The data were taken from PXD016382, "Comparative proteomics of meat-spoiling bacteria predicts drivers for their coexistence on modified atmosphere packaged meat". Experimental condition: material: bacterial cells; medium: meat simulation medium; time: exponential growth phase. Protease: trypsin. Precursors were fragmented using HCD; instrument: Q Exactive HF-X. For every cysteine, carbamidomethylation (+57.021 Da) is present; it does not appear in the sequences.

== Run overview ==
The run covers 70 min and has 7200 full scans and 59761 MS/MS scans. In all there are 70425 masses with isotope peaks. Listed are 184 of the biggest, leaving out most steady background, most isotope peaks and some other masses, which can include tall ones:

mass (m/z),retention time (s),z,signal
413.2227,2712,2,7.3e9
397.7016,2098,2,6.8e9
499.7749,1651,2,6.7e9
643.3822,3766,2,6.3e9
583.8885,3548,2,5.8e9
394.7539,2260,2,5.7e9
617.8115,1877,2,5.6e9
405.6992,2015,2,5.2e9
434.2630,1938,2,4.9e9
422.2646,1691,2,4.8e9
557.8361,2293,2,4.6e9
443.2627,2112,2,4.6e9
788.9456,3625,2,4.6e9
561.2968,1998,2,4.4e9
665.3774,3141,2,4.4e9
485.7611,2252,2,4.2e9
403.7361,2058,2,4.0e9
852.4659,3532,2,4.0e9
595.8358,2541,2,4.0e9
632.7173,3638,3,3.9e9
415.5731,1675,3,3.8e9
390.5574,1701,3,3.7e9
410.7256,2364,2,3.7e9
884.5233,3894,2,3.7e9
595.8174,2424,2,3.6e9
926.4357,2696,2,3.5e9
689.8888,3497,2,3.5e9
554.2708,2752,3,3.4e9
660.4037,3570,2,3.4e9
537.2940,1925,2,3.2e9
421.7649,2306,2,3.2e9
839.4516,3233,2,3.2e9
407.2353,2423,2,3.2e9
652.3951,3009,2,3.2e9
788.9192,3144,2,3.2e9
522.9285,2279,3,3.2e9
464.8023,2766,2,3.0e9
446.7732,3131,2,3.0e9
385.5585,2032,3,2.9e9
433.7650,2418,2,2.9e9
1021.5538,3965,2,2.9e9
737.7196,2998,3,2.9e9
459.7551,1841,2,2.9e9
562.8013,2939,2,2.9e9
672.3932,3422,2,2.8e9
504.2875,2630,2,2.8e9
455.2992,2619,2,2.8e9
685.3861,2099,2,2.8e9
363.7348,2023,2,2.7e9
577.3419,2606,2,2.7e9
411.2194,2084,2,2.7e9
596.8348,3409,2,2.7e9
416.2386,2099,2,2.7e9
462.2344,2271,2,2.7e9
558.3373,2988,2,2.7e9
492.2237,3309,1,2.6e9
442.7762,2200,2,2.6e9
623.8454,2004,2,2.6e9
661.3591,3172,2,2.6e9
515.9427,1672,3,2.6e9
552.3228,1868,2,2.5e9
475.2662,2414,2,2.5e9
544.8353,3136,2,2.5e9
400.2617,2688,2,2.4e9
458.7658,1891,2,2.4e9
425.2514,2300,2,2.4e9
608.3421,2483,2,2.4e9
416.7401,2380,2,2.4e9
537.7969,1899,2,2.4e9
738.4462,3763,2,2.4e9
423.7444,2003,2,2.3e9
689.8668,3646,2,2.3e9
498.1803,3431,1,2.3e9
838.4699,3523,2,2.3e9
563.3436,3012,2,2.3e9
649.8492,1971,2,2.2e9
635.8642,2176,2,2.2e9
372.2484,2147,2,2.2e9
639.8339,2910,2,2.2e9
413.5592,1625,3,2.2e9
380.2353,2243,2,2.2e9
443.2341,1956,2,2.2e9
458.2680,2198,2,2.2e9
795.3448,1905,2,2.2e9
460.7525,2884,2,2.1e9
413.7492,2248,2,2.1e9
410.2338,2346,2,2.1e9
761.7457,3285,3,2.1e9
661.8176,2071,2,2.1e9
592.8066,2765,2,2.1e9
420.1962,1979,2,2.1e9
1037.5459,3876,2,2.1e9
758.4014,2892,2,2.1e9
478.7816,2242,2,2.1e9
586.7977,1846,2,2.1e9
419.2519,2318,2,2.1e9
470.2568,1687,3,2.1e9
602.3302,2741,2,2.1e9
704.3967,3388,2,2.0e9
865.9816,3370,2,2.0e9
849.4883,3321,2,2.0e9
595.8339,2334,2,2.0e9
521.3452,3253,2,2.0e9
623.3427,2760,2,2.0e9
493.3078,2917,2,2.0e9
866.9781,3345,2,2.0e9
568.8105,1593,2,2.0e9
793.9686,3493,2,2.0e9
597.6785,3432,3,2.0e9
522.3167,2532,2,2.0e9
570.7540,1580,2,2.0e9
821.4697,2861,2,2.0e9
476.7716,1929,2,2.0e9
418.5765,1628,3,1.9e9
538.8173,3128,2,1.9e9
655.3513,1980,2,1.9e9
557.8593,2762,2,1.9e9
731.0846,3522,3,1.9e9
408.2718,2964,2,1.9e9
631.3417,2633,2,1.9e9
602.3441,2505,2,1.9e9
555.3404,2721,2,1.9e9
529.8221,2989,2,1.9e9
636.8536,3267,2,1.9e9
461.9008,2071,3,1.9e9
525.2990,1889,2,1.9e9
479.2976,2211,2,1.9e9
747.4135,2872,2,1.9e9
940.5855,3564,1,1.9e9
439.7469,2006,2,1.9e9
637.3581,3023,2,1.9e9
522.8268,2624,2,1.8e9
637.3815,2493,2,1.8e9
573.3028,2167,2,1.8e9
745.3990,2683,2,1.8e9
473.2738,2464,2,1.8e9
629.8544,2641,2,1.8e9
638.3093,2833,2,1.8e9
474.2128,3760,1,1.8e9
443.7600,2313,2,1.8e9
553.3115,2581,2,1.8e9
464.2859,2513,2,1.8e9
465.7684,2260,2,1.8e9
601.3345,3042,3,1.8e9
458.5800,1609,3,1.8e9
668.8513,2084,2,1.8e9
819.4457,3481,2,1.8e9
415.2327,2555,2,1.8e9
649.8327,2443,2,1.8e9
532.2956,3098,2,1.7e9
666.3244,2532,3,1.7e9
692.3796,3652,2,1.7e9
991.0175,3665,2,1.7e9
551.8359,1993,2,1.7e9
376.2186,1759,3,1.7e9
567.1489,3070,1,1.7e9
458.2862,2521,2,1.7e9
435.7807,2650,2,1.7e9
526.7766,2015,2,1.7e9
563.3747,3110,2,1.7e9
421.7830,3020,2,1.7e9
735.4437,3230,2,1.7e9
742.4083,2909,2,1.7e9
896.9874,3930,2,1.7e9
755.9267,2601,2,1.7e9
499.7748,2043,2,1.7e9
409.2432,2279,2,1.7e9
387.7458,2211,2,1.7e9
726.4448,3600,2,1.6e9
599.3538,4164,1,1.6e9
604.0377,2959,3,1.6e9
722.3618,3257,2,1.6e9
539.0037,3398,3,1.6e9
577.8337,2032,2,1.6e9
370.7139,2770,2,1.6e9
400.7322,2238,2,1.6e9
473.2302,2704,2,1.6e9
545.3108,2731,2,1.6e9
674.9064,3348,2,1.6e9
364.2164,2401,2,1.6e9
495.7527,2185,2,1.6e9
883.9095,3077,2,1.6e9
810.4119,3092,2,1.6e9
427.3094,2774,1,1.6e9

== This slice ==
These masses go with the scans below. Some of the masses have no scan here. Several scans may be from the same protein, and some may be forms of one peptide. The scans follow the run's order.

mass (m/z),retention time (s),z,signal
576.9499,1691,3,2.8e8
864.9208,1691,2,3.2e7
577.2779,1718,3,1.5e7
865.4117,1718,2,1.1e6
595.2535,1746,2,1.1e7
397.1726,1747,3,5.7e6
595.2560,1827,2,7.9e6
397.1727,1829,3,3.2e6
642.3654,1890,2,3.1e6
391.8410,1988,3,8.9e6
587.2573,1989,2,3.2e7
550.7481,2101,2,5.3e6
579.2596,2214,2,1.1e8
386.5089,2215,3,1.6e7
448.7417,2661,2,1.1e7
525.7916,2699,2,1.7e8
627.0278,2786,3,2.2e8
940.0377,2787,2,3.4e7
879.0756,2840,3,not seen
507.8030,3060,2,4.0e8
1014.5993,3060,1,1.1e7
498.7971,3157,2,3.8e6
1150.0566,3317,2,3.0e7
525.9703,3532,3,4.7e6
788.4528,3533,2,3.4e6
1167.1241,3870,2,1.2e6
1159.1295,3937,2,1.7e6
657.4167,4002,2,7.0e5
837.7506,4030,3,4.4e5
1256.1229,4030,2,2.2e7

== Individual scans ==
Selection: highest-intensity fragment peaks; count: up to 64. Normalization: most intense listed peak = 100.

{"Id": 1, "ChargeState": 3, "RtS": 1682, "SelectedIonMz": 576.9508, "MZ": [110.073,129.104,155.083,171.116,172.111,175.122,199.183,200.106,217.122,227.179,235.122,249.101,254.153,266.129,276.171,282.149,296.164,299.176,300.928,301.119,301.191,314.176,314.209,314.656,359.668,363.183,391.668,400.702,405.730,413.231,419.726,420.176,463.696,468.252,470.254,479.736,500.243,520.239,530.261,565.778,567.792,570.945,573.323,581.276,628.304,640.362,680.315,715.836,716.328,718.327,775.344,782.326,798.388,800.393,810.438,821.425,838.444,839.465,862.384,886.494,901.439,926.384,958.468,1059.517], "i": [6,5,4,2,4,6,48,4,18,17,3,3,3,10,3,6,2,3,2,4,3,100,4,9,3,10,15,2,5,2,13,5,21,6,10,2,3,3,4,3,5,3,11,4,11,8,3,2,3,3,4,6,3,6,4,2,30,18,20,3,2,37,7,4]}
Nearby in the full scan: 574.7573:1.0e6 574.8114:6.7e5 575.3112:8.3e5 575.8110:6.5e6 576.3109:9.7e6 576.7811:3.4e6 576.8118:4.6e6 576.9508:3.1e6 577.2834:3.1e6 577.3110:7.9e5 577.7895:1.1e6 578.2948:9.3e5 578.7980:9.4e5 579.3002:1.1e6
Proposed sequence: QAVANDATGTCGIGHTR
ID confidence: very high
Protein: Glutamine--fructose-6-phosphate aminotransferase [isomerizing] (glmS, A0A1D2L2N9)
Peaks accounted for: imm. H 110.073; a2 172.111; y1 175.122; b2 200.106; y2 276.171; b3-NH3 282.149; b3 299.176; y7++ 400.702; y3 413.231; y4 470.254; y9++ 479.736; y10++ 530.261; y11++ 565.778; precursor-H2O+++ 570.945; b6-H2O 581.276; y6 640.362; y13++ 680.315; y14++ 715.836; b15-H2O++ 718.327; y7 800.393; y8 901.439; y9 958.468; y10 1059.517

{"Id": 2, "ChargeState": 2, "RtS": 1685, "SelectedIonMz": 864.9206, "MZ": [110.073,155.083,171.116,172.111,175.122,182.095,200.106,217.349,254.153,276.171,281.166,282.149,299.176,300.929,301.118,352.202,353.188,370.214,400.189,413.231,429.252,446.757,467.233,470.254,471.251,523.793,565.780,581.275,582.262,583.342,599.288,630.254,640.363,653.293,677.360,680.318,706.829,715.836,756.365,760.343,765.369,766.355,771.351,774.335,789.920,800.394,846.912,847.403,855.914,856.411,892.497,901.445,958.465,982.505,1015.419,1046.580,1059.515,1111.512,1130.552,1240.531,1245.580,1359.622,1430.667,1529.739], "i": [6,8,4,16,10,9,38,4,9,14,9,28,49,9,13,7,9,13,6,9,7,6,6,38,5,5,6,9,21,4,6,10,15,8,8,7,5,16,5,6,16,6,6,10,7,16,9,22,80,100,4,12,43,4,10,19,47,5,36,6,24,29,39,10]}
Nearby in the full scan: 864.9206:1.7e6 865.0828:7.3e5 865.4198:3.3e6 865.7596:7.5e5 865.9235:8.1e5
Same neutral mass as scan 1, at another charge and at about the same time. Recurring here: scan 1's y6, y7, y8, y9, y10, y11++, y13++ and y14++.
Proposed sequence: QAVANDATGTCGIGHTR
ID confidence: very high
Protein: Glutamine--fructose-6-phosphate aminotransferase [isomerizing] (glmS, A0A1D2L2N9)
Peaks accounted for: imm. H 110.073; internal AV 171.116; a2 172.111; y1 175.122; b2-H2O 182.095; b2 200.106; y2 276.171; b3-H2O 281.166; b3-NH3 282.149; b3 299.176; internal AND 301.118; b4-H2O 352.202; b4-NH3 353.188; b4 370.214; internal VAND 400.189; y3 413.231; b5-NH3 467.233; y4 470.254; y11++ 565.780; b6-H2O 581.275; b6-NH3 582.262; y5 583.342; b6 599.288; y6 640.363; b7-NH3 653.293; y13++ 680.318; y14-H2O++ 706.829; y14++ 715.836; y15-H2O++ 756.365; y15++ 765.369; y7 800.394; precursor-H2O++ 855.914; precursor-NH3++ 856.411; y8 901.445; y9 958.465; y10 1059.515; y11 1130.552; y12 1245.580; y13 1359.622; y14 1430.667; y15 1529.739

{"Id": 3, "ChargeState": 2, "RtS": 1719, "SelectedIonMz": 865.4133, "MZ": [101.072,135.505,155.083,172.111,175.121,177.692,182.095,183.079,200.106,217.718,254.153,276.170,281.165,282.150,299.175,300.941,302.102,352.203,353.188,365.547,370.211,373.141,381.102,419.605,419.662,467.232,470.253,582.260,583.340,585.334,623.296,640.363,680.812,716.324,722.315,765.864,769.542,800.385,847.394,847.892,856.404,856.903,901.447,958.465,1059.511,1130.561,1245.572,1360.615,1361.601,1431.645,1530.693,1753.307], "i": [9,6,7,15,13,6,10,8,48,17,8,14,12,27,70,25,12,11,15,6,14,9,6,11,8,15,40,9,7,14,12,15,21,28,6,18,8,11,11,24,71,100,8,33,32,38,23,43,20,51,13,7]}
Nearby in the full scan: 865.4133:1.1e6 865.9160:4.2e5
Relative to scan 1, the neutral mass is about 0.98 Da heavier. Recurring here: scan 1's y1, y2, y4, y6, y7, y8, y9 and y10. Shifted by that mass, divided by the ion's charge: scan 1's y13++ to 680.812, y14++ to 716.324.
Proposed sequence: QAVAN[Deamidated]DATGTCGIGHTR
ID confidence: very high
Protein: Glutamine--fructose-6-phosphate aminotransferase [isomerizing] (glmS, A0A1D2L2N9)
Peaks accounted for: a1 101.072; a2 172.111; y1 175.121; b2-H2O 182.095; b2-NH3 183.079; b2 200.106; y2 276.170; b3-H2O 281.165; b3-NH3 282.150; b3 299.175; internal AN[Deamidated]D 302.102; b4-H2O 352.203; b4-NH3 353.188; b4 370.211; internal AN[Deamidated]DA 373.141; b5-H2O 467.232; y4 470.253; b6-H2O 582.260; y5 583.340; y12++ 623.296; y6 640.363; y13++ 680.812; y14++ 716.324; y15++ 765.864; y7 800.385; precursor-H2O++ 856.404; precursor-NH3++ 856.903; y8 901.447; y9 958.465; y10 1059.511; y11 1130.561; y12 1245.572; y13 1360.615; y14 1431.645; y15 1530.693

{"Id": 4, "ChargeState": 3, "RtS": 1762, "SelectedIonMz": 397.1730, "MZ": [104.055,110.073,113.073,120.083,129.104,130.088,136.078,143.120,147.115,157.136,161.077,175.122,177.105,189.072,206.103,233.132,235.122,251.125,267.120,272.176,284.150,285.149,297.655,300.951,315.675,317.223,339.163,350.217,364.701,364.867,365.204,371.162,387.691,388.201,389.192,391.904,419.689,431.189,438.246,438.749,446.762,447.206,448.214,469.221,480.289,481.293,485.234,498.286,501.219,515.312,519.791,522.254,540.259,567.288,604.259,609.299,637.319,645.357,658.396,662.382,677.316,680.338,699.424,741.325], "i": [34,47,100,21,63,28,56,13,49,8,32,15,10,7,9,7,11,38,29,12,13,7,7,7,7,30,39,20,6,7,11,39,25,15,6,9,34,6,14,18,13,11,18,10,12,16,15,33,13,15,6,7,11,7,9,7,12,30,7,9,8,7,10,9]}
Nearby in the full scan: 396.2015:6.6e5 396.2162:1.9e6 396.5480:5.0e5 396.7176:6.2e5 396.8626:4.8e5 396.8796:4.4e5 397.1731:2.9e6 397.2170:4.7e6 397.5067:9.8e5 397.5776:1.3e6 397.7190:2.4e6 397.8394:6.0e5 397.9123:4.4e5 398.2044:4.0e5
Proposed sequence: GMYPHYM[Oxidation]M[Oxidation]K
ID confidence: very high
Protein: Glutamine--fructose-6-phosphate aminotransferase [isomerizing] (glmS, A0A1D2L2N9)
Peaks accounted for: imm. M 104.055; imm. H 110.073; y1-H2O 129.104; y1-NH3 130.088; imm. Y 136.078; y1 147.115; a2 161.077; b2 189.072; y5-CH4SO++ 339.163; y5++ 371.162; y6-CH4SO++ 387.691; y6++ 419.689; y7-CH4SO++ 469.221; y7++ 501.219; y4-CH4SO 540.259; y4 604.259; y5-CH4SO 677.316

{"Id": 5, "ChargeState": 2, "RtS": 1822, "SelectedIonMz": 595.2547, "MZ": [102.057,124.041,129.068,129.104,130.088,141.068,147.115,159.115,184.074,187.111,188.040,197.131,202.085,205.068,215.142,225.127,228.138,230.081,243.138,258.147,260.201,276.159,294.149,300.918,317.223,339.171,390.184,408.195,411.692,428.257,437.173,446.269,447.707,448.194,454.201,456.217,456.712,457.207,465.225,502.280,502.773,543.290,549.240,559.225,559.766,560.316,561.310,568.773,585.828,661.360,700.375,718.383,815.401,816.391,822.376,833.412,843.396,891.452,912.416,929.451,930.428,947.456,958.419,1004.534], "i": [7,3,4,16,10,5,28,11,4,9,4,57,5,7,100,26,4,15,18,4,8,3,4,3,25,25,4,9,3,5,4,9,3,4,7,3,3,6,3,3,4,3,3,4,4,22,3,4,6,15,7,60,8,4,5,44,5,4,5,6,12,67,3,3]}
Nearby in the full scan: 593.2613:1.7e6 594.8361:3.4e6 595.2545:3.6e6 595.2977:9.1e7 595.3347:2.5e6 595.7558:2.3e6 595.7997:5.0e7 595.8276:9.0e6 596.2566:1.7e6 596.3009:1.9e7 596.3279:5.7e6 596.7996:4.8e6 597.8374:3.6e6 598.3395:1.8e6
Proposed sequence: GM[Oxidation]YPHYMM[Oxidation]K
ID confidence: moderate
Not ruled out: GM[Oxidation]YPHYM[Oxidation]MK (very low)
Protein: Glutamine--fructose-6-phosphate aminotransferase [isomerizing] (glmS, A0A1D2L2N9)
Fragments explained for the first candidate: y1-H2O 129.104; y1-NH3 130.088; b2-CH4SO 141.068; y1 147.115; b2 205.068; y6++ 411.692; y6 822.376

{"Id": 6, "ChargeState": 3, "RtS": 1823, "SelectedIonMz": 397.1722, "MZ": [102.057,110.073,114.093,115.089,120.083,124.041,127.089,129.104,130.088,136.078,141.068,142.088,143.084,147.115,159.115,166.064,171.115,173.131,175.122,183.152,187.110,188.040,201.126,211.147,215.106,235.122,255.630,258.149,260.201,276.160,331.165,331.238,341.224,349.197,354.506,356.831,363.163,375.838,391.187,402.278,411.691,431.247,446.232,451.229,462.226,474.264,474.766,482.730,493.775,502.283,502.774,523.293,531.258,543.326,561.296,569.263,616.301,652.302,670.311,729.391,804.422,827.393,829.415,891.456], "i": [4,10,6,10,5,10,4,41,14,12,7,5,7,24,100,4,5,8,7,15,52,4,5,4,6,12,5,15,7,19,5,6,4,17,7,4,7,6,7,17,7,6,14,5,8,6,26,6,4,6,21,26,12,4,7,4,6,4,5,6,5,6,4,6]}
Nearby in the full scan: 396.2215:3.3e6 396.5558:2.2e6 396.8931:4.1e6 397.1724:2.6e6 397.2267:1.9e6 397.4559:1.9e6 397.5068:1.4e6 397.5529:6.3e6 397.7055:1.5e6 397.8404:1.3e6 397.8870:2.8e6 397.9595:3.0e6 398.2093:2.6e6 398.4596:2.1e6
Proposed sequence: GM[Oxidation]YPHYMM[Oxidation]K
ID confidence: low
Not ruled out: GM[Oxidation]YPHYM[Oxidation]MK (low)
Protein: Glutamine--fructose-6-phosphate aminotransferase [isomerizing] (glmS, A0A1D2L2N9)
Fragments explained for the first candidate: imm. H 110.073; y1-NH3 130.088; imm. Y 136.078; y1 147.115; y5++ 363.163; y6++ 411.691

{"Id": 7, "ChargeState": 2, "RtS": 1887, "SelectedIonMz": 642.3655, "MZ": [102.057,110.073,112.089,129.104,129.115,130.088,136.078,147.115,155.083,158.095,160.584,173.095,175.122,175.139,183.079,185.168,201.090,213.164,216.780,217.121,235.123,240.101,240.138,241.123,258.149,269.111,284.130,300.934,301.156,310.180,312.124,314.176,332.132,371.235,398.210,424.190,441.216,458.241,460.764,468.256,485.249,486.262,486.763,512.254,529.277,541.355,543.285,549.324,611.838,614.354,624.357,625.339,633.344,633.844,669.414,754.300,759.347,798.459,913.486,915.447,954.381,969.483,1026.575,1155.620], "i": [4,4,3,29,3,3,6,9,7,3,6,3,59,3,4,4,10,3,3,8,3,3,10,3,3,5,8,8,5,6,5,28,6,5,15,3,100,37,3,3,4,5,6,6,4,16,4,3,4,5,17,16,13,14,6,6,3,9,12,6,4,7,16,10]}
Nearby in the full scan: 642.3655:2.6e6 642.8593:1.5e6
Proposed sequence: KEIDEQPGVIR
ID confidence: very high
Protein: Glutamine--fructose-6-phosphate aminotransferase [isomerizing] (glmS, A0A1D2L2N9)
Peaks accounted for: imm. E 102.057; imm. R-NH3 112.089; imm. R 129.115; y1-NH3 158.095; y1 175.122; b2-H2O 240.138; b2-NH3 241.123; b2 258.149; b3 371.235; b4-H2O 468.256; b4 486.262; y5 541.355; precursor-NH3++ 633.844; y6 669.414; y7 798.459; y8 913.486; y9 1026.575; y10 1155.620

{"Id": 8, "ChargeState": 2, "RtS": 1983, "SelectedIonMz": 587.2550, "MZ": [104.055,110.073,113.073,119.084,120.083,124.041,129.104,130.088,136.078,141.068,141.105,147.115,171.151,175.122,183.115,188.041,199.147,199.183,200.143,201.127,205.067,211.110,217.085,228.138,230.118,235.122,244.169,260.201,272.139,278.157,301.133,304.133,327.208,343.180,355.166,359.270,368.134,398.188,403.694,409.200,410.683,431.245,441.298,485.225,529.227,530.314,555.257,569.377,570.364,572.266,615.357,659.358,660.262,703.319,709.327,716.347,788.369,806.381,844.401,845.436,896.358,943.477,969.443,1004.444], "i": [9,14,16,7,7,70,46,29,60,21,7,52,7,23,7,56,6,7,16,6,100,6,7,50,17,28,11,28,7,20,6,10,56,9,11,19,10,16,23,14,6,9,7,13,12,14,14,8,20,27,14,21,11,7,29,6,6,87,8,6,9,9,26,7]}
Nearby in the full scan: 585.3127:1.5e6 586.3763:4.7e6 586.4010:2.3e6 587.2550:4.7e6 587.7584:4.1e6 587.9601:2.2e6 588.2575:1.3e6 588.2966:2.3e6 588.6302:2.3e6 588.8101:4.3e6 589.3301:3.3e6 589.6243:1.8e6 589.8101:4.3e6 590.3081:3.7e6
Proposed sequence: GM[Oxidation]YPHYMMK
ID confidence: very high
Protein: Glutamine--fructose-6-phosphate aminotransferase [isomerizing] (glmS, A0A1D2L2N9)
Peaks accounted for: imm. M 104.055; imm. H 110.073; y1-H2O 129.104; y1-NH3 130.088; imm. Y 136.078; b2-CH4SO 141.068; y1 147.115; b2 205.067; internal PH 235.122; y2 278.157; internal HY 301.133; b3-CH4SO 304.133; y5++ 355.166; b3 368.134; internal YPH 398.188; y6++ 403.694; y3 409.200; y7++ 485.225; internal PHYM 529.227; precursor-CH4SO++ 555.257; y4 572.266; y5 709.327; y6 806.381; b7 896.358; y7 969.443

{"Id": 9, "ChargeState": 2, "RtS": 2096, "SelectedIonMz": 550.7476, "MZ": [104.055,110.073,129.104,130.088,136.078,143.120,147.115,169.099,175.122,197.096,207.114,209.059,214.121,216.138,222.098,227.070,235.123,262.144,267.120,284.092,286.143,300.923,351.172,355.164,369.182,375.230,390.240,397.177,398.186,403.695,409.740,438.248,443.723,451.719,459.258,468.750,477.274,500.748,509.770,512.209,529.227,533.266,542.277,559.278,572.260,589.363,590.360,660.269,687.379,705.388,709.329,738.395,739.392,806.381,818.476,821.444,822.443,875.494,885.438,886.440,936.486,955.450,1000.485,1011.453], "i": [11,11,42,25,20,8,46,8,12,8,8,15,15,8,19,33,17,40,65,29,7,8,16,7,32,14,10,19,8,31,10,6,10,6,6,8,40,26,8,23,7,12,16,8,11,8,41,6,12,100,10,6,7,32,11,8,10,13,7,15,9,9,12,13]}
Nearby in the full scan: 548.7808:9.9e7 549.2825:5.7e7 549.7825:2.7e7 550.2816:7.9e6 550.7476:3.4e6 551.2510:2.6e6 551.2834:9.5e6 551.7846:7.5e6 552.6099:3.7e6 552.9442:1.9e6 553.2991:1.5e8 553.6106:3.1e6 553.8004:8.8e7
Against scan 8, the neutral mass is about 73.01 Da lighter. The peaks in common include that scan's y1, y4, y5, y5++, y6 and y6++.
Proposed sequence: MYPHYMMK
ID confidence: high
Protein: Glutamine--fructose-6-phosphate aminotransferase [isomerizing] (glmS, A0A1D2L2N9)
Peaks accounted for: imm. M 104.055; imm. H 110.073; y1-H2O 129.104; y1-NH3 130.088; imm. Y 136.078; y1 147.115; a2 267.120; y5++ 355.164; internal YPH 398.186; y6++ 403.695; b4 529.227; y4 572.260; internal PHYMM 660.269; y5 709.329; y6 806.381

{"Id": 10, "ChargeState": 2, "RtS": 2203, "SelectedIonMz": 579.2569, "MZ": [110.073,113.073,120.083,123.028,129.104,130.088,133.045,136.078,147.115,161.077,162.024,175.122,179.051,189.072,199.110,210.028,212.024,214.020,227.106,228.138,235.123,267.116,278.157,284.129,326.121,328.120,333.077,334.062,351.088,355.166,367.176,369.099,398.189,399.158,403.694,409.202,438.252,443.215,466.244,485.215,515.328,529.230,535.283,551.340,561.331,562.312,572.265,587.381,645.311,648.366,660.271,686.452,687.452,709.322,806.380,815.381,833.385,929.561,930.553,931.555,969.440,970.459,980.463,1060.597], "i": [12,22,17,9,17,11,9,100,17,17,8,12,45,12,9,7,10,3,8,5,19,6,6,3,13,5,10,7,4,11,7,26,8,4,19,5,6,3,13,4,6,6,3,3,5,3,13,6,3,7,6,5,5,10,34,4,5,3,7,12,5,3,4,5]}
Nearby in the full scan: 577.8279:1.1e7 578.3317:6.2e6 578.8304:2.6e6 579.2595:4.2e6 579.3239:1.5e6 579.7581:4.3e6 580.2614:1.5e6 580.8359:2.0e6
Relative to scan 8, the neutral mass is about 16.00 Da lighter. The peaks in common include scan 8's y2, y3, y4, y5, y5++, y6, y6++ and y7. Shifted by that mass: that scan's b2 to 189.072.
Proposed sequence: GMYPHYMMK
ID confidence: very high
Protein: Glutamine--fructose-6-phosphate aminotransferase [isomerizing] (glmS, A0A1D2L2N9)
Peaks accounted for: imm. H 110.073; y1-H2O 129.104; y1-NH3 130.088; imm. Y 136.078; y1 147.115; a2 161.077; b2 189.072; y2 278.157; y5++ 355.166; internal YPH 398.189; y6++ 403.694; y3 409.202; internal MYPH 529.230; y4 572.265; internal PHYMM 660.271; y5 709.322; y6 806.380; y7 969.440

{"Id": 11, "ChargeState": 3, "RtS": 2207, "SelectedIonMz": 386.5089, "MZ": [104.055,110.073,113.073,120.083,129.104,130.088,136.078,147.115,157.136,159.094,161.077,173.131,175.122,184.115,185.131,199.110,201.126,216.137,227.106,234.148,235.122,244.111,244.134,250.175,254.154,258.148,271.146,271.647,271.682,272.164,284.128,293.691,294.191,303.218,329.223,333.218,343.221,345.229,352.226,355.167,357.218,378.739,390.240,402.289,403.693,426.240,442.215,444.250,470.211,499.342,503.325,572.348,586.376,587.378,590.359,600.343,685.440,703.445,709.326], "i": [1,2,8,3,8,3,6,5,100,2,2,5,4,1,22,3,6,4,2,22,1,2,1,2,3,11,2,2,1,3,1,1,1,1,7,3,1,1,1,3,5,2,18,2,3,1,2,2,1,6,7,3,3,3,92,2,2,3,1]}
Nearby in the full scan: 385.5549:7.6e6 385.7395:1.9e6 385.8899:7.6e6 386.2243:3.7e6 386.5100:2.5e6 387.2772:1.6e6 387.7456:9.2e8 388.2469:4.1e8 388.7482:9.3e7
Same neutral mass as scan 10, in a different charge state and at about the same time. Recurring here: that scan's y1, y5, y5++ and y6++.
Proposed sequence: GMYPHYMMK
ID confidence: high
Protein: Glutamine--fructose-6-phosphate aminotransferase [isomerizing] (glmS, A0A1D2L2N9)
Peaks accounted for: imm. M 104.055; imm. H 110.073; y1-NH3 130.088; imm. Y 136.078; y1 147.115; a2 161.077; y5++ 355.167; y6++ 403.693; y5 709.326

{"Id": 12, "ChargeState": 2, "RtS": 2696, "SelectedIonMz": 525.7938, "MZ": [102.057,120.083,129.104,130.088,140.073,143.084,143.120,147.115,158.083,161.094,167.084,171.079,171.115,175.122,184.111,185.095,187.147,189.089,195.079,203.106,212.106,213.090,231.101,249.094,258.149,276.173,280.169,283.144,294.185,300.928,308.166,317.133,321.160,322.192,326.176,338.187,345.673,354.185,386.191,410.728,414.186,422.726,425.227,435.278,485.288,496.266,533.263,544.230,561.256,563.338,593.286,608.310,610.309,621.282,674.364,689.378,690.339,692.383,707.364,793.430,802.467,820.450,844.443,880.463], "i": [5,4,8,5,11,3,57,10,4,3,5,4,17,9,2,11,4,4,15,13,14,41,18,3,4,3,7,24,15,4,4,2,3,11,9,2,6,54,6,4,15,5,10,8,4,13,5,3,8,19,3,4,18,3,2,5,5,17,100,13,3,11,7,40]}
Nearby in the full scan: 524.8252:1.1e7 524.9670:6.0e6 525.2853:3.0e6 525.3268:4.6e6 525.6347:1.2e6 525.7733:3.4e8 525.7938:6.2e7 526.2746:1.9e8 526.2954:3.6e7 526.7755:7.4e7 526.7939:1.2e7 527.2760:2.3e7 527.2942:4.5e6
Proposed sequence: GLSTEQIFR
ID confidence: high
Protein: Glutamine--fructose-6-phosphate aminotransferase [isomerizing] (glmS, A0A1D2L2N9)
Peaks accounted for: imm. E 102.057; imm. F 120.083; a2 143.120; b2 171.115; y1 175.122; b3 258.149; y2 322.192; y3 435.278; y4 563.338; y5 692.383; y6 793.430; y7 880.463
Probable second peptide in the scan: ETLPNAMFK [z=2] - y1 147.115; b2 231.101; y2 294.185; y3 425.227; y4 496.266; y5 610.309; y6 707.364; y7 820.450

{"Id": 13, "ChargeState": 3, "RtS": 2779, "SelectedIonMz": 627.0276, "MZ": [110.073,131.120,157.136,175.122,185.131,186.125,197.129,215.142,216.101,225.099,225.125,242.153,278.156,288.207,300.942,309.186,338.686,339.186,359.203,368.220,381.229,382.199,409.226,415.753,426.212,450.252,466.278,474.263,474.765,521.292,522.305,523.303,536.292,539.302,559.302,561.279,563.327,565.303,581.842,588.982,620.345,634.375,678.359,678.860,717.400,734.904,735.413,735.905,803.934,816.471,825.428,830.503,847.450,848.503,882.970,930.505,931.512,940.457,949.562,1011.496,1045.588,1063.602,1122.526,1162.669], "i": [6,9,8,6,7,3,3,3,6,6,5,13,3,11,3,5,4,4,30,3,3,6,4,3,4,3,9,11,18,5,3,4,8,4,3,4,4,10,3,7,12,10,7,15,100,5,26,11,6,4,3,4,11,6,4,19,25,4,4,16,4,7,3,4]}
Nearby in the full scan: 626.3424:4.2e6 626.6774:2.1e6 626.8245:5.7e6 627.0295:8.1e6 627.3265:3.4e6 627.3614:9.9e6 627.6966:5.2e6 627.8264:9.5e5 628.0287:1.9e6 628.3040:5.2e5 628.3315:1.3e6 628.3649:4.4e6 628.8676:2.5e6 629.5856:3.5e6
Proposed sequence: ALGHAAITLTNVPGSTLSR
ID confidence: very high
Protein: Glutamine--fructose-6-phosphate aminotransferase [isomerizing] (glmS, A0A1D2L2N9)
Peaks accounted for: imm. H 110.073; a2 157.136; y1 175.122; b2 185.131; internal VP 197.129; internal IT 215.142; internal TN 216.101; b3 242.153; y7++ 359.203; b8++ 368.220; b9-H2O++ 415.753; b5 450.252; b10-H2O++ 466.278; b6 521.292; b11-H2O++ 523.303; y5 563.327; b12++ 581.842; y6 620.345; b7 634.375; y7 717.400; y8 816.471; b9-H2O 830.503; b9 848.503; y9 930.505; b10 949.562; b11-H2O 1045.588; b11 1063.602; b12 1162.669
Probable second peptide in the scan: LQADFETAVMK [z=2] - y2 278.156; y6 678.359; y7 825.428; y8 940.457; y9 1011.496

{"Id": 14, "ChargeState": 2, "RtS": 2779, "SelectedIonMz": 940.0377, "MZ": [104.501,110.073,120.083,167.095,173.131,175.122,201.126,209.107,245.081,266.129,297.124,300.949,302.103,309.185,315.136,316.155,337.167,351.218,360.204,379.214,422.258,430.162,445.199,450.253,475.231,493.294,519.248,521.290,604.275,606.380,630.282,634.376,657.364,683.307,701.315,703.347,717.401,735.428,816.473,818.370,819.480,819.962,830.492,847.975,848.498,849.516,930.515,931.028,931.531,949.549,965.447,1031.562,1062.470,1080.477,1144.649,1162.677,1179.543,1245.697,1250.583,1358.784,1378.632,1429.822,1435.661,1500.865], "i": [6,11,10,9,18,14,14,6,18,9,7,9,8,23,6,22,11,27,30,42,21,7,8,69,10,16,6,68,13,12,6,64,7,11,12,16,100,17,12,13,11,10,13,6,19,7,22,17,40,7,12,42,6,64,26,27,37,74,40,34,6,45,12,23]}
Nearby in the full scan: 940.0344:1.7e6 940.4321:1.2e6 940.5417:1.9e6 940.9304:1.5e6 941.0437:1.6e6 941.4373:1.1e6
Same neutral mass as scan 13, in a different charge state and at about the same time. The peaks in common include that scan's b5, b6, b7, b12, y1, y7, y8 and y9.
Proposed sequence: ALGHAAITLTNVPGSTLSR
ID confidence: very high
Protein: Glutamine--fructose-6-phosphate aminotransferase [isomerizing] (glmS, A0A1D2L2N9)
Peaks accounted for: imm. H 110.073; internal LS-CO 173.131; y1 175.122; internal LS 201.126; internal HA 209.107; internal GHA 266.129; internal GHAA 337.167; a4 351.218; b4 379.214; a5 422.258; b5 450.253; a6 493.294; b6 521.290; a7 606.380; b7 634.376; y7 717.401; b8 735.428; y8 816.473; y17++ 847.975; y9 930.515; precursor-H2O++ 931.028; precursor-NH3++ 931.531; y10 1031.562; y11 1144.649; b12 1162.677; y12 1245.697; y13 1358.784; y14 1429.822; y15 1500.865

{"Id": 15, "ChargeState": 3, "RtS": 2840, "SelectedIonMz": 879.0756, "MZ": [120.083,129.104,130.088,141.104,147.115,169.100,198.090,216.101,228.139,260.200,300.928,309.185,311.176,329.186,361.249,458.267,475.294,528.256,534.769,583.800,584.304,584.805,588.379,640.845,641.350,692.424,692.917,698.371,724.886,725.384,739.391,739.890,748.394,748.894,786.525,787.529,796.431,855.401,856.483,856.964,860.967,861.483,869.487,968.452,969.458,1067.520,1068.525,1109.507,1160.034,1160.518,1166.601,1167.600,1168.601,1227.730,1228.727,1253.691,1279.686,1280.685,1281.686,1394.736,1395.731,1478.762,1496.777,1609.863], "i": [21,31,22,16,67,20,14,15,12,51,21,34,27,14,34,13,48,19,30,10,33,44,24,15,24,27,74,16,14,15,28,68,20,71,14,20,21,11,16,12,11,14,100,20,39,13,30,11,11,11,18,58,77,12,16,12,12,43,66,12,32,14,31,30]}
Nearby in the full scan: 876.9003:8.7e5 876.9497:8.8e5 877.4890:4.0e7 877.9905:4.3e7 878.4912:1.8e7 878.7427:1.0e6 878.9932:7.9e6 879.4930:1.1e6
Proposed sequence: no reliable match

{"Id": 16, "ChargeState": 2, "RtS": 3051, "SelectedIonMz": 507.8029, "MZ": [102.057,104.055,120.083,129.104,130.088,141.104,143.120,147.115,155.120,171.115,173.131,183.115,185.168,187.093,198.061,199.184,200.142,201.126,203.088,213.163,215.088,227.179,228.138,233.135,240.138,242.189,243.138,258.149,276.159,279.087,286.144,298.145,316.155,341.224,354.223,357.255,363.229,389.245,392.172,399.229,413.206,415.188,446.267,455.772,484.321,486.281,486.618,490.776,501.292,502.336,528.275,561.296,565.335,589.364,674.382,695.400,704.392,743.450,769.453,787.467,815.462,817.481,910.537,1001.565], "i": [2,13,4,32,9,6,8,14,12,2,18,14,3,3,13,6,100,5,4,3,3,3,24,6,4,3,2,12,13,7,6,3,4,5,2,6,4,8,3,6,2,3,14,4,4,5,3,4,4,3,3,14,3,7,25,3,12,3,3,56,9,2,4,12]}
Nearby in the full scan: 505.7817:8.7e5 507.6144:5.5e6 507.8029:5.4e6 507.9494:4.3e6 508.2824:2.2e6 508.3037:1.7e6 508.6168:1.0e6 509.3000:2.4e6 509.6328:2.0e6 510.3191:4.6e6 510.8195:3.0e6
Proposed sequence: NILLDGLEK
ID confidence: very high
Protein: Glutamine--fructose-6-phosphate aminotransferase [isomerizing] (glmS, A0A1D2L2N9)
Peaks accounted for: imm. E 102.057; y1-H2O 129.104; y1-NH3 130.088; internal GL-CO 143.120; y1 147.115; internal GL 171.115; internal IL-CO 199.184; a2 200.142; internal IL 227.179; b2 228.138; internal LE 243.138; y2-H2O 258.149; y2 276.159; internal LDG 286.144; b3 341.224; y3 389.245; internal LLDG 399.229; internal DGLE 415.188; y4 446.267; y5 561.296; y6 674.382; y7-H2O 769.453; y7 787.467
Probable second peptide in the scan: MM[Oxidation]IKPSIDSLLEK [z=3] - b2 279.087; b3 392.172; y5 589.364; y6 704.392; y7 817.481; y9 1001.565

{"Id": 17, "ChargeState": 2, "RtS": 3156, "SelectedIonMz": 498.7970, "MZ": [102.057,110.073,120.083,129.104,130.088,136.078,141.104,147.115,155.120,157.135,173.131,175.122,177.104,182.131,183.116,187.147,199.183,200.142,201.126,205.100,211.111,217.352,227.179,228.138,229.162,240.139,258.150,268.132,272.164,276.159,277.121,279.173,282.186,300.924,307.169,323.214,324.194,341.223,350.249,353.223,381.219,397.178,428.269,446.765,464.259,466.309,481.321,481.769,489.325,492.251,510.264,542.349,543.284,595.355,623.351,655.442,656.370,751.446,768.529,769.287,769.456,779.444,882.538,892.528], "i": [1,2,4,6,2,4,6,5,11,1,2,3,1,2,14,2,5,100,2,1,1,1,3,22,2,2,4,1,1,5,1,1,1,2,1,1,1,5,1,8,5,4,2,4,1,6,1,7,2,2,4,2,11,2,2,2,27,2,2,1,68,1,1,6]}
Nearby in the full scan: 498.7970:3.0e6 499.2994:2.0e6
Compared with scan 16, this peptide measures about 18.01 Da lighter. Recurring here: that scan's b2, b3, y1 and y2. Moved by the same mass: scan 16's y5 to 543.284, y6 to 656.370, y7 to 769.456.
Proposed sequence: NILLD[Dehydrated]GLEK
ID confidence: moderate
Not ruled out: NILLDGLE[Dehydrated]K (very low)
Protein: Glutamine--fructose-6-phosphate aminotransferase [isomerizing] (glmS, A0A1D2L2N9)
Fragments explained for the first candidate: imm. E 102.057; y1-H2O 129.104; y1-NH3 130.088; y1 147.115; internal IL-CO 199.183; a2 200.142; b2-NH3 211.111; internal IL 227.179; b2 228.138; y2-H2O 258.150; internal LD[Dehydrated]G 268.132; y2 276.159; b3-H2O 323.214; b3-NH3 324.194; b3 341.223; internal LLD[Dehydrated]G 381.219; internal D[Dehydrated]GLE 397.178; y5 543.284; y6 656.370; y7-H2O 751.446; y7 769.456; y8 882.538

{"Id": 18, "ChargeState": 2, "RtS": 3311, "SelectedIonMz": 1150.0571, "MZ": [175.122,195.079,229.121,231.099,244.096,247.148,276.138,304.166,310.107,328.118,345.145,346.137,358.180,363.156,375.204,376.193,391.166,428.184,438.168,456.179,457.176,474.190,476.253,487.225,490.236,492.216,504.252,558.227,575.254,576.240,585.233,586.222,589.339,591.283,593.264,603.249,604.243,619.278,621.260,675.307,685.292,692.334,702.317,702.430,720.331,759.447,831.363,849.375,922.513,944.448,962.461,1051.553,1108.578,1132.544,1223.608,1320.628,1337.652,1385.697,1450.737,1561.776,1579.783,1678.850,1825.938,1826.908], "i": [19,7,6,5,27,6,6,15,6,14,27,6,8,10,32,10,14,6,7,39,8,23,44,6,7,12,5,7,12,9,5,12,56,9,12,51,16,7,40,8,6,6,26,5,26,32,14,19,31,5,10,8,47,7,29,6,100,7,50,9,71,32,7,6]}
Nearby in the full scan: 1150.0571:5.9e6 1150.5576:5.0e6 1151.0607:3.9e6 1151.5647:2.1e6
Proposed sequence: ETDQFVEINDGEYGILTAER
ID confidence: very high
Protein: Glutamine--fructose-6-phosphate aminotransferase [isomerizing] (glmS, A0A1D2L2N9)
Peaks accounted for: y1 175.122; internal VE 229.121; b2 231.099; internal DQ 244.096; internal FV 247.148; internal QF 276.138; y2 304.166; b3-H2O 328.118; internal TDQ 345.145; y3-NH3 358.180; y3 375.204; internal FVE 376.193; internal DQF 391.166; b4-H2O 456.179; b4 474.190; y4 476.253; internal DQFV 490.236; internal TDQF 492.216; internal QFVE 504.252; y5 589.339; a5 593.264; b5-H2O 603.249; b5 621.260; a6 692.334; b6-H2O 702.317; y6 702.430; b6 720.331; y7 759.447; b7-H2O 831.363; b7 849.375; y8 922.513; b8-H2O 944.448; b8 962.461; y9 1051.553; y10 1108.578; y11 1223.608; y12-NH3 1320.628; y12 1337.652; y13 1450.737; y14-H2O 1561.776; y14 1579.783; y15 1678.850; y16 1825.938

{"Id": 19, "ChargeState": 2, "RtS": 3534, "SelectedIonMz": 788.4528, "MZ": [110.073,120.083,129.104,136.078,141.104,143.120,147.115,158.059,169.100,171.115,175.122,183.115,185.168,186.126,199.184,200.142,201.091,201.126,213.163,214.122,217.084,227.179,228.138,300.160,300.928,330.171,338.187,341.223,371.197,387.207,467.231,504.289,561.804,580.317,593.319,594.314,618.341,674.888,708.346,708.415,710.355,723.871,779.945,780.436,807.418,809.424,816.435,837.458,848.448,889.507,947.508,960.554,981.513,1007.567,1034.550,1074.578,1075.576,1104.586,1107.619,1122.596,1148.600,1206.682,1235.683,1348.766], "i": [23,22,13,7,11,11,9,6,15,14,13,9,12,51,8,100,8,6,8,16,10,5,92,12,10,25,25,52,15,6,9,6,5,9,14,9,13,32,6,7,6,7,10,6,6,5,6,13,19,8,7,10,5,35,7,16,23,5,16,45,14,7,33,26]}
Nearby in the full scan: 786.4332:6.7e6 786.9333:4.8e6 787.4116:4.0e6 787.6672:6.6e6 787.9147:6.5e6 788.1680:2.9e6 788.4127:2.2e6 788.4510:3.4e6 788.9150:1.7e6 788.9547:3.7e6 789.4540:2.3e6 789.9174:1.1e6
Against scan 16, the neutral mass is about 561.30 Da heavier. The peaks in common include scan 16's b2 and b3. Shifted by that mass: scan 16's y1 to 708.415 (y5 here), y2 to 837.458 (y6 here), y4 to 1007.567 (y8 here), y5 to 1122.596 (y9 here), y6 to 1235.683 (y10 here).
Proposed sequence: NILLDGLEKLEYR
ID confidence: very high
Protein: Glutamine--fructose-6-phosphate aminotransferase [isomerizing] (glmS, A0A1D2L2N9)
Peaks accounted for: imm. Y 136.078; internal GL-CO 143.120; internal GL 171.115; y1 175.122; internal IL-CO 199.184; a2 200.142; internal IL 227.179; b2 228.138; internal GLE 300.160; y2 338.187; b3 341.223; y3 467.231; y8++ 504.289; y9++ 561.804; y4 580.317; y10++ 618.341; y11++ 674.888; y5 708.415; precursor-NH3++ 779.945; y6 837.458; y8 1007.567; y9-H2O 1104.586; y9 1122.596; y10 1235.683; y11 1348.766
Probable second peptide in the scan: TDLVNSVAEATELSK [z=2] - y1 147.115; b2 217.084; b3 330.171; y8 848.448; y10 1034.550; y11 1148.600

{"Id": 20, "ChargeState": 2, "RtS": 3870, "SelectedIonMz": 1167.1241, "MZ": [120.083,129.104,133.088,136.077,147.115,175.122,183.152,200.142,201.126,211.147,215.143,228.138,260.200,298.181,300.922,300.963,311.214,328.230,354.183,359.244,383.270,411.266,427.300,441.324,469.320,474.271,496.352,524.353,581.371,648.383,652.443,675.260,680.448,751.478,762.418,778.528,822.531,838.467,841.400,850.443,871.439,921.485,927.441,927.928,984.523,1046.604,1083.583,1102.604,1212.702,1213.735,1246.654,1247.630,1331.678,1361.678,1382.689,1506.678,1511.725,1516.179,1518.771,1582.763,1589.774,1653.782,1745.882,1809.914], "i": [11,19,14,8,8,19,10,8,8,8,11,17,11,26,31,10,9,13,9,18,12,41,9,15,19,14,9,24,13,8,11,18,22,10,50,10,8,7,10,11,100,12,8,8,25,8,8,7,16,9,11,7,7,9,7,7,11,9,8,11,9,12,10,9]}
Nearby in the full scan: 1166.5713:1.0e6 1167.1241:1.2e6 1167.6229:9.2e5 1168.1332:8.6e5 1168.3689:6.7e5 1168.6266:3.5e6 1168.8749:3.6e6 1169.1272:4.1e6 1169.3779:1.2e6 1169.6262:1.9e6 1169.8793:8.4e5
Proposed sequence: SPLLIGVAAESNM[Oxidation]LASDAM[Oxidation]AVIK
ID confidence: very high
Protein: Glutamine--fructose-6-phosphate aminotransferase [isomerizing] (glmS, A0A1D2L2N9)
Peaks accounted for: y1-H2O 129.104; y1 147.115; internal GVA 228.138; y2 260.200; b3 298.181; a4 383.270; b4 411.266; a5 496.352; b5 524.353; b6 581.371; y6 648.383; a7 652.443; b7 680.448; b8 751.478; b9 822.531; y8 850.443; y9 921.485; y13 1382.689; y14 1511.725; y15-CH4SO 1518.771; y15 1582.763; y16 1653.782; y18 1809.914

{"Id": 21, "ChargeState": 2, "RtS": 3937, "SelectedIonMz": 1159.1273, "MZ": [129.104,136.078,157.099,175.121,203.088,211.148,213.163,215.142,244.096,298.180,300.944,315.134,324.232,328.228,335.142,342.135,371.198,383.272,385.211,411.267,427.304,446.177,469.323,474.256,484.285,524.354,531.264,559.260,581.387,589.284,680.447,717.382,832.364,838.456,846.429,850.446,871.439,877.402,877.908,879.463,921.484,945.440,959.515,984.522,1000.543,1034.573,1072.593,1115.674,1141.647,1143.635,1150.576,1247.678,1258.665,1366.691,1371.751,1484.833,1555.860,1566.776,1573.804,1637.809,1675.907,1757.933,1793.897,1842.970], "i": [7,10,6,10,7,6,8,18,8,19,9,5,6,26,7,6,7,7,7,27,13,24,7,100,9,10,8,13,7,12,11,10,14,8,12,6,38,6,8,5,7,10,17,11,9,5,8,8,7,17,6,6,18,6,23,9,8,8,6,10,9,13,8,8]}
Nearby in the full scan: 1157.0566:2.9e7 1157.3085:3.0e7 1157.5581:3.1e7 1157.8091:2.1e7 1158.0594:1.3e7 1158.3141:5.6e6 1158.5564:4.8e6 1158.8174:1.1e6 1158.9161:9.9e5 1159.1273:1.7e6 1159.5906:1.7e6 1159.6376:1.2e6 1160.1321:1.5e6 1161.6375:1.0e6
Relative to scan 20, this peptide measures about 15.99 Da lighter. The peaks in common include scan 20's b3, b4, b5, b7, y8 and y9. Moved by the same mass: that scan's y13 to 1366.691, y15 to 1566.776, y16 to 1637.809, y18 to 1793.897.
Proposed sequence: SPLLIGVAAESNMLASDAM[Oxidation]AVIK
ID confidence: high
Protein: Glutamine--fructose-6-phosphate aminotransferase [isomerizing] (glmS, A0A1D2L2N9)
Peaks accounted for: y1-H2O 129.104; a2 157.099; b3 298.180; a4 383.272; b4 411.267; b5 524.354; b7 680.447; y8 850.446; y9 921.484; y10 1034.573; y13 1366.691; y15 1566.776; y16-CH4SO 1573.804; y16 1637.809; y18 1793.897
Probable second peptide in the scan: MADQISDAILDAILEKDPMAR [z=2] - y1 175.121; b2 203.088; b4 446.177; y4 474.256; b5 559.260; y5 589.284; y6 717.382; b8 832.364; y7 846.429; y8 959.515; y9 1072.593; y10 1143.635; y11 1258.665; y12 1371.751; y13 1484.833; y16 1757.933

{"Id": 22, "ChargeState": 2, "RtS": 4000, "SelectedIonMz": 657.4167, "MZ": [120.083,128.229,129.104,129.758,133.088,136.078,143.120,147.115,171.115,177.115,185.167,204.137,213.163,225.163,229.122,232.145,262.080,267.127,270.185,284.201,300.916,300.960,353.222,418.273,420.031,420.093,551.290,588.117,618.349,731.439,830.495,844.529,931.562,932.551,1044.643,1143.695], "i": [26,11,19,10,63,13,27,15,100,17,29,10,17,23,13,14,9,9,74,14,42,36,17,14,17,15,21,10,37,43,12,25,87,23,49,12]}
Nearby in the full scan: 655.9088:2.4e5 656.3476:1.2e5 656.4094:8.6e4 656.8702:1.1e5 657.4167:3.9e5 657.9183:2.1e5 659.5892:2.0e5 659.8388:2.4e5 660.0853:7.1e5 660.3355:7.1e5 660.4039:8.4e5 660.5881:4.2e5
Proposed sequence: VAVLSILAETLGK
ID confidence: very high
Protein: Glutamine--fructose-6-phosphate aminotransferase [isomerizing] (glmS, A0A1D2L2N9)
Peaks accounted for: y1-H2O 129.104; a2 143.120; y1 147.115; b2 171.115; internal VL-CO 185.167; y2 204.137; internal VL 213.163; b3 270.185; internal AVL 284.201; y4 418.273; y6 618.349; y7 731.439; y8 844.529; y9 931.562; y10 1044.643

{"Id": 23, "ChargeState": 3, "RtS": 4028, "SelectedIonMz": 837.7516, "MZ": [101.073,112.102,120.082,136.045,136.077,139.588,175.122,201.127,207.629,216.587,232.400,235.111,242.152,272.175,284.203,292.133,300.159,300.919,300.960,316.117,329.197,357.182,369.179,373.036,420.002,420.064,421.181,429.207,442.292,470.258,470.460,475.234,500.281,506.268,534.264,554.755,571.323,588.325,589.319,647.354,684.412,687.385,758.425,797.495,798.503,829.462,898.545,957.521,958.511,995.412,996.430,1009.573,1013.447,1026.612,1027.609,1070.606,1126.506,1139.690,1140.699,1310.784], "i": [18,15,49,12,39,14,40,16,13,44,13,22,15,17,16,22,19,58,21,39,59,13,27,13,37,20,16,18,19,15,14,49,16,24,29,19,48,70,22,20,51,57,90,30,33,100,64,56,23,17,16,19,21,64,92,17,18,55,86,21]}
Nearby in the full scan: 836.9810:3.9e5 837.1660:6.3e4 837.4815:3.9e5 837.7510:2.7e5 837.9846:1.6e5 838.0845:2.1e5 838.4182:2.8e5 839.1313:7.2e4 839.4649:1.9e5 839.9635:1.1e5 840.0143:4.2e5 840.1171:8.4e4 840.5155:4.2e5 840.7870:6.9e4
Proposed sequence: YQDETGAFTIAEDLQAAVINADR
ID confidence: high
Protein: Glutamine--fructose-6-phosphate aminotransferase [isomerizing] (glmS, A0A1D2L2N9)
Peaks accounted for: imm. Q 101.073; imm. F 120.082; imm. Y 136.077; y1 175.122; internal AAV 242.152; b2 292.133; internal AED 316.117; internal DLQ 357.182; y9-H2O++ 470.258; y4 475.234; y6 687.385; y7 758.425; y8 829.462; y9 957.521; b9-H2O 995.412; y10 1070.606; b10 1126.506
Probable second peptide in the scan: FSEGLLQTLIEIGPR [z=2] - b2 235.111; y2 272.175; y3 329.197; b5 534.264; y5 571.323; y6 684.412; y7 797.495; y8 898.545; y9 1026.612; y10 1139.690

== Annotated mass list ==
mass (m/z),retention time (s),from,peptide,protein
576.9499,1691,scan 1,QAVANDATGTCGIGHTR,glmS
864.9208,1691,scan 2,QAVANDATGTCGIGHTR,glmS
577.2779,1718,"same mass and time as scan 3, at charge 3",QAVAN[Deamidated]DATGTCGIGHTR,glmS
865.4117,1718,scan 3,QAVAN[Deamidated]DATGTCGIGHTR,glmS
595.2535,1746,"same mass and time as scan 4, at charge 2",GMYPHYM[Oxidation]M[Oxidation]K,glmS
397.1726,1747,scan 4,GMYPHYM[Oxidation]M[Oxidation]K,glmS
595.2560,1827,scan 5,GM[Oxidation]YPHYMM[Oxidation]K (site uncertain),glmS
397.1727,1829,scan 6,GM[Oxidation]YPHYMM[Oxidation]K (site uncertain),glmS
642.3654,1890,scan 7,KEIDEQPGVIR,glmS
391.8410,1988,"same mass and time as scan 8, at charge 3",GM[Oxidation]YPHYMMK,glmS
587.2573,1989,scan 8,GM[Oxidation]YPHYMMK,glmS
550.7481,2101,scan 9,MYPHYMMK,glmS
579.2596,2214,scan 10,GMYPHYMMK,glmS
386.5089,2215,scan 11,GMYPHYMMK,glmS
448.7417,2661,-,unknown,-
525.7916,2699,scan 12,GLSTEQIFR,glmS
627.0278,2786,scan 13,ALGHAAITLTNVPGSTLSR,glmS
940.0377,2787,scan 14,ALGHAAITLTNVPGSTLSR,glmS
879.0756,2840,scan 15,unknown,-
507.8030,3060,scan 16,NILLDGLEK,glmS
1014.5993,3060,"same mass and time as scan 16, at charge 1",NILLDGLEK,glmS
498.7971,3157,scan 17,NILLD[Dehydrated]GLEK (site uncertain),glmS
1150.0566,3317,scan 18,ETDQFVEINDGEYGILTAER,glmS
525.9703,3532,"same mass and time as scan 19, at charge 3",NILLDGLEKLEYR,glmS
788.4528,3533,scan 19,NILLDGLEKLEYR,glmS
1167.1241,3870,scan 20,SPLLIGVAAESNM[Oxidation]LASDAM[Oxidation]AVIK,glmS
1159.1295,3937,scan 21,SPLLIGVAAESNMLASDAM[Oxidation]AVIK,glmS
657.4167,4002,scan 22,VAVLSILAETLGK,glmS
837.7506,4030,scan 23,YQDETGAFTIAEDLQAAVINADR,glmS
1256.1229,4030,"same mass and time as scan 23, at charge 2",YQDETGAFTIAEDLQAAVINADR,glmS

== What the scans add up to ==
- Scans 1, 2, 3, 4, 5, 6, 7, 8, 9, 10, 11, 12, 13, 14, 16, 17, 18, 19, 20, 21, 22 and 23: 12 peptides of Glutamine--fructose-6-phosphate aminotransferase [isomerizing] (glmS, A0A1D2L2N9). These scans cover residues 15-27, 56-72, 138-146, 176-218, 247-265, 271-293, 363-381 and 407-419 of its 601 residues.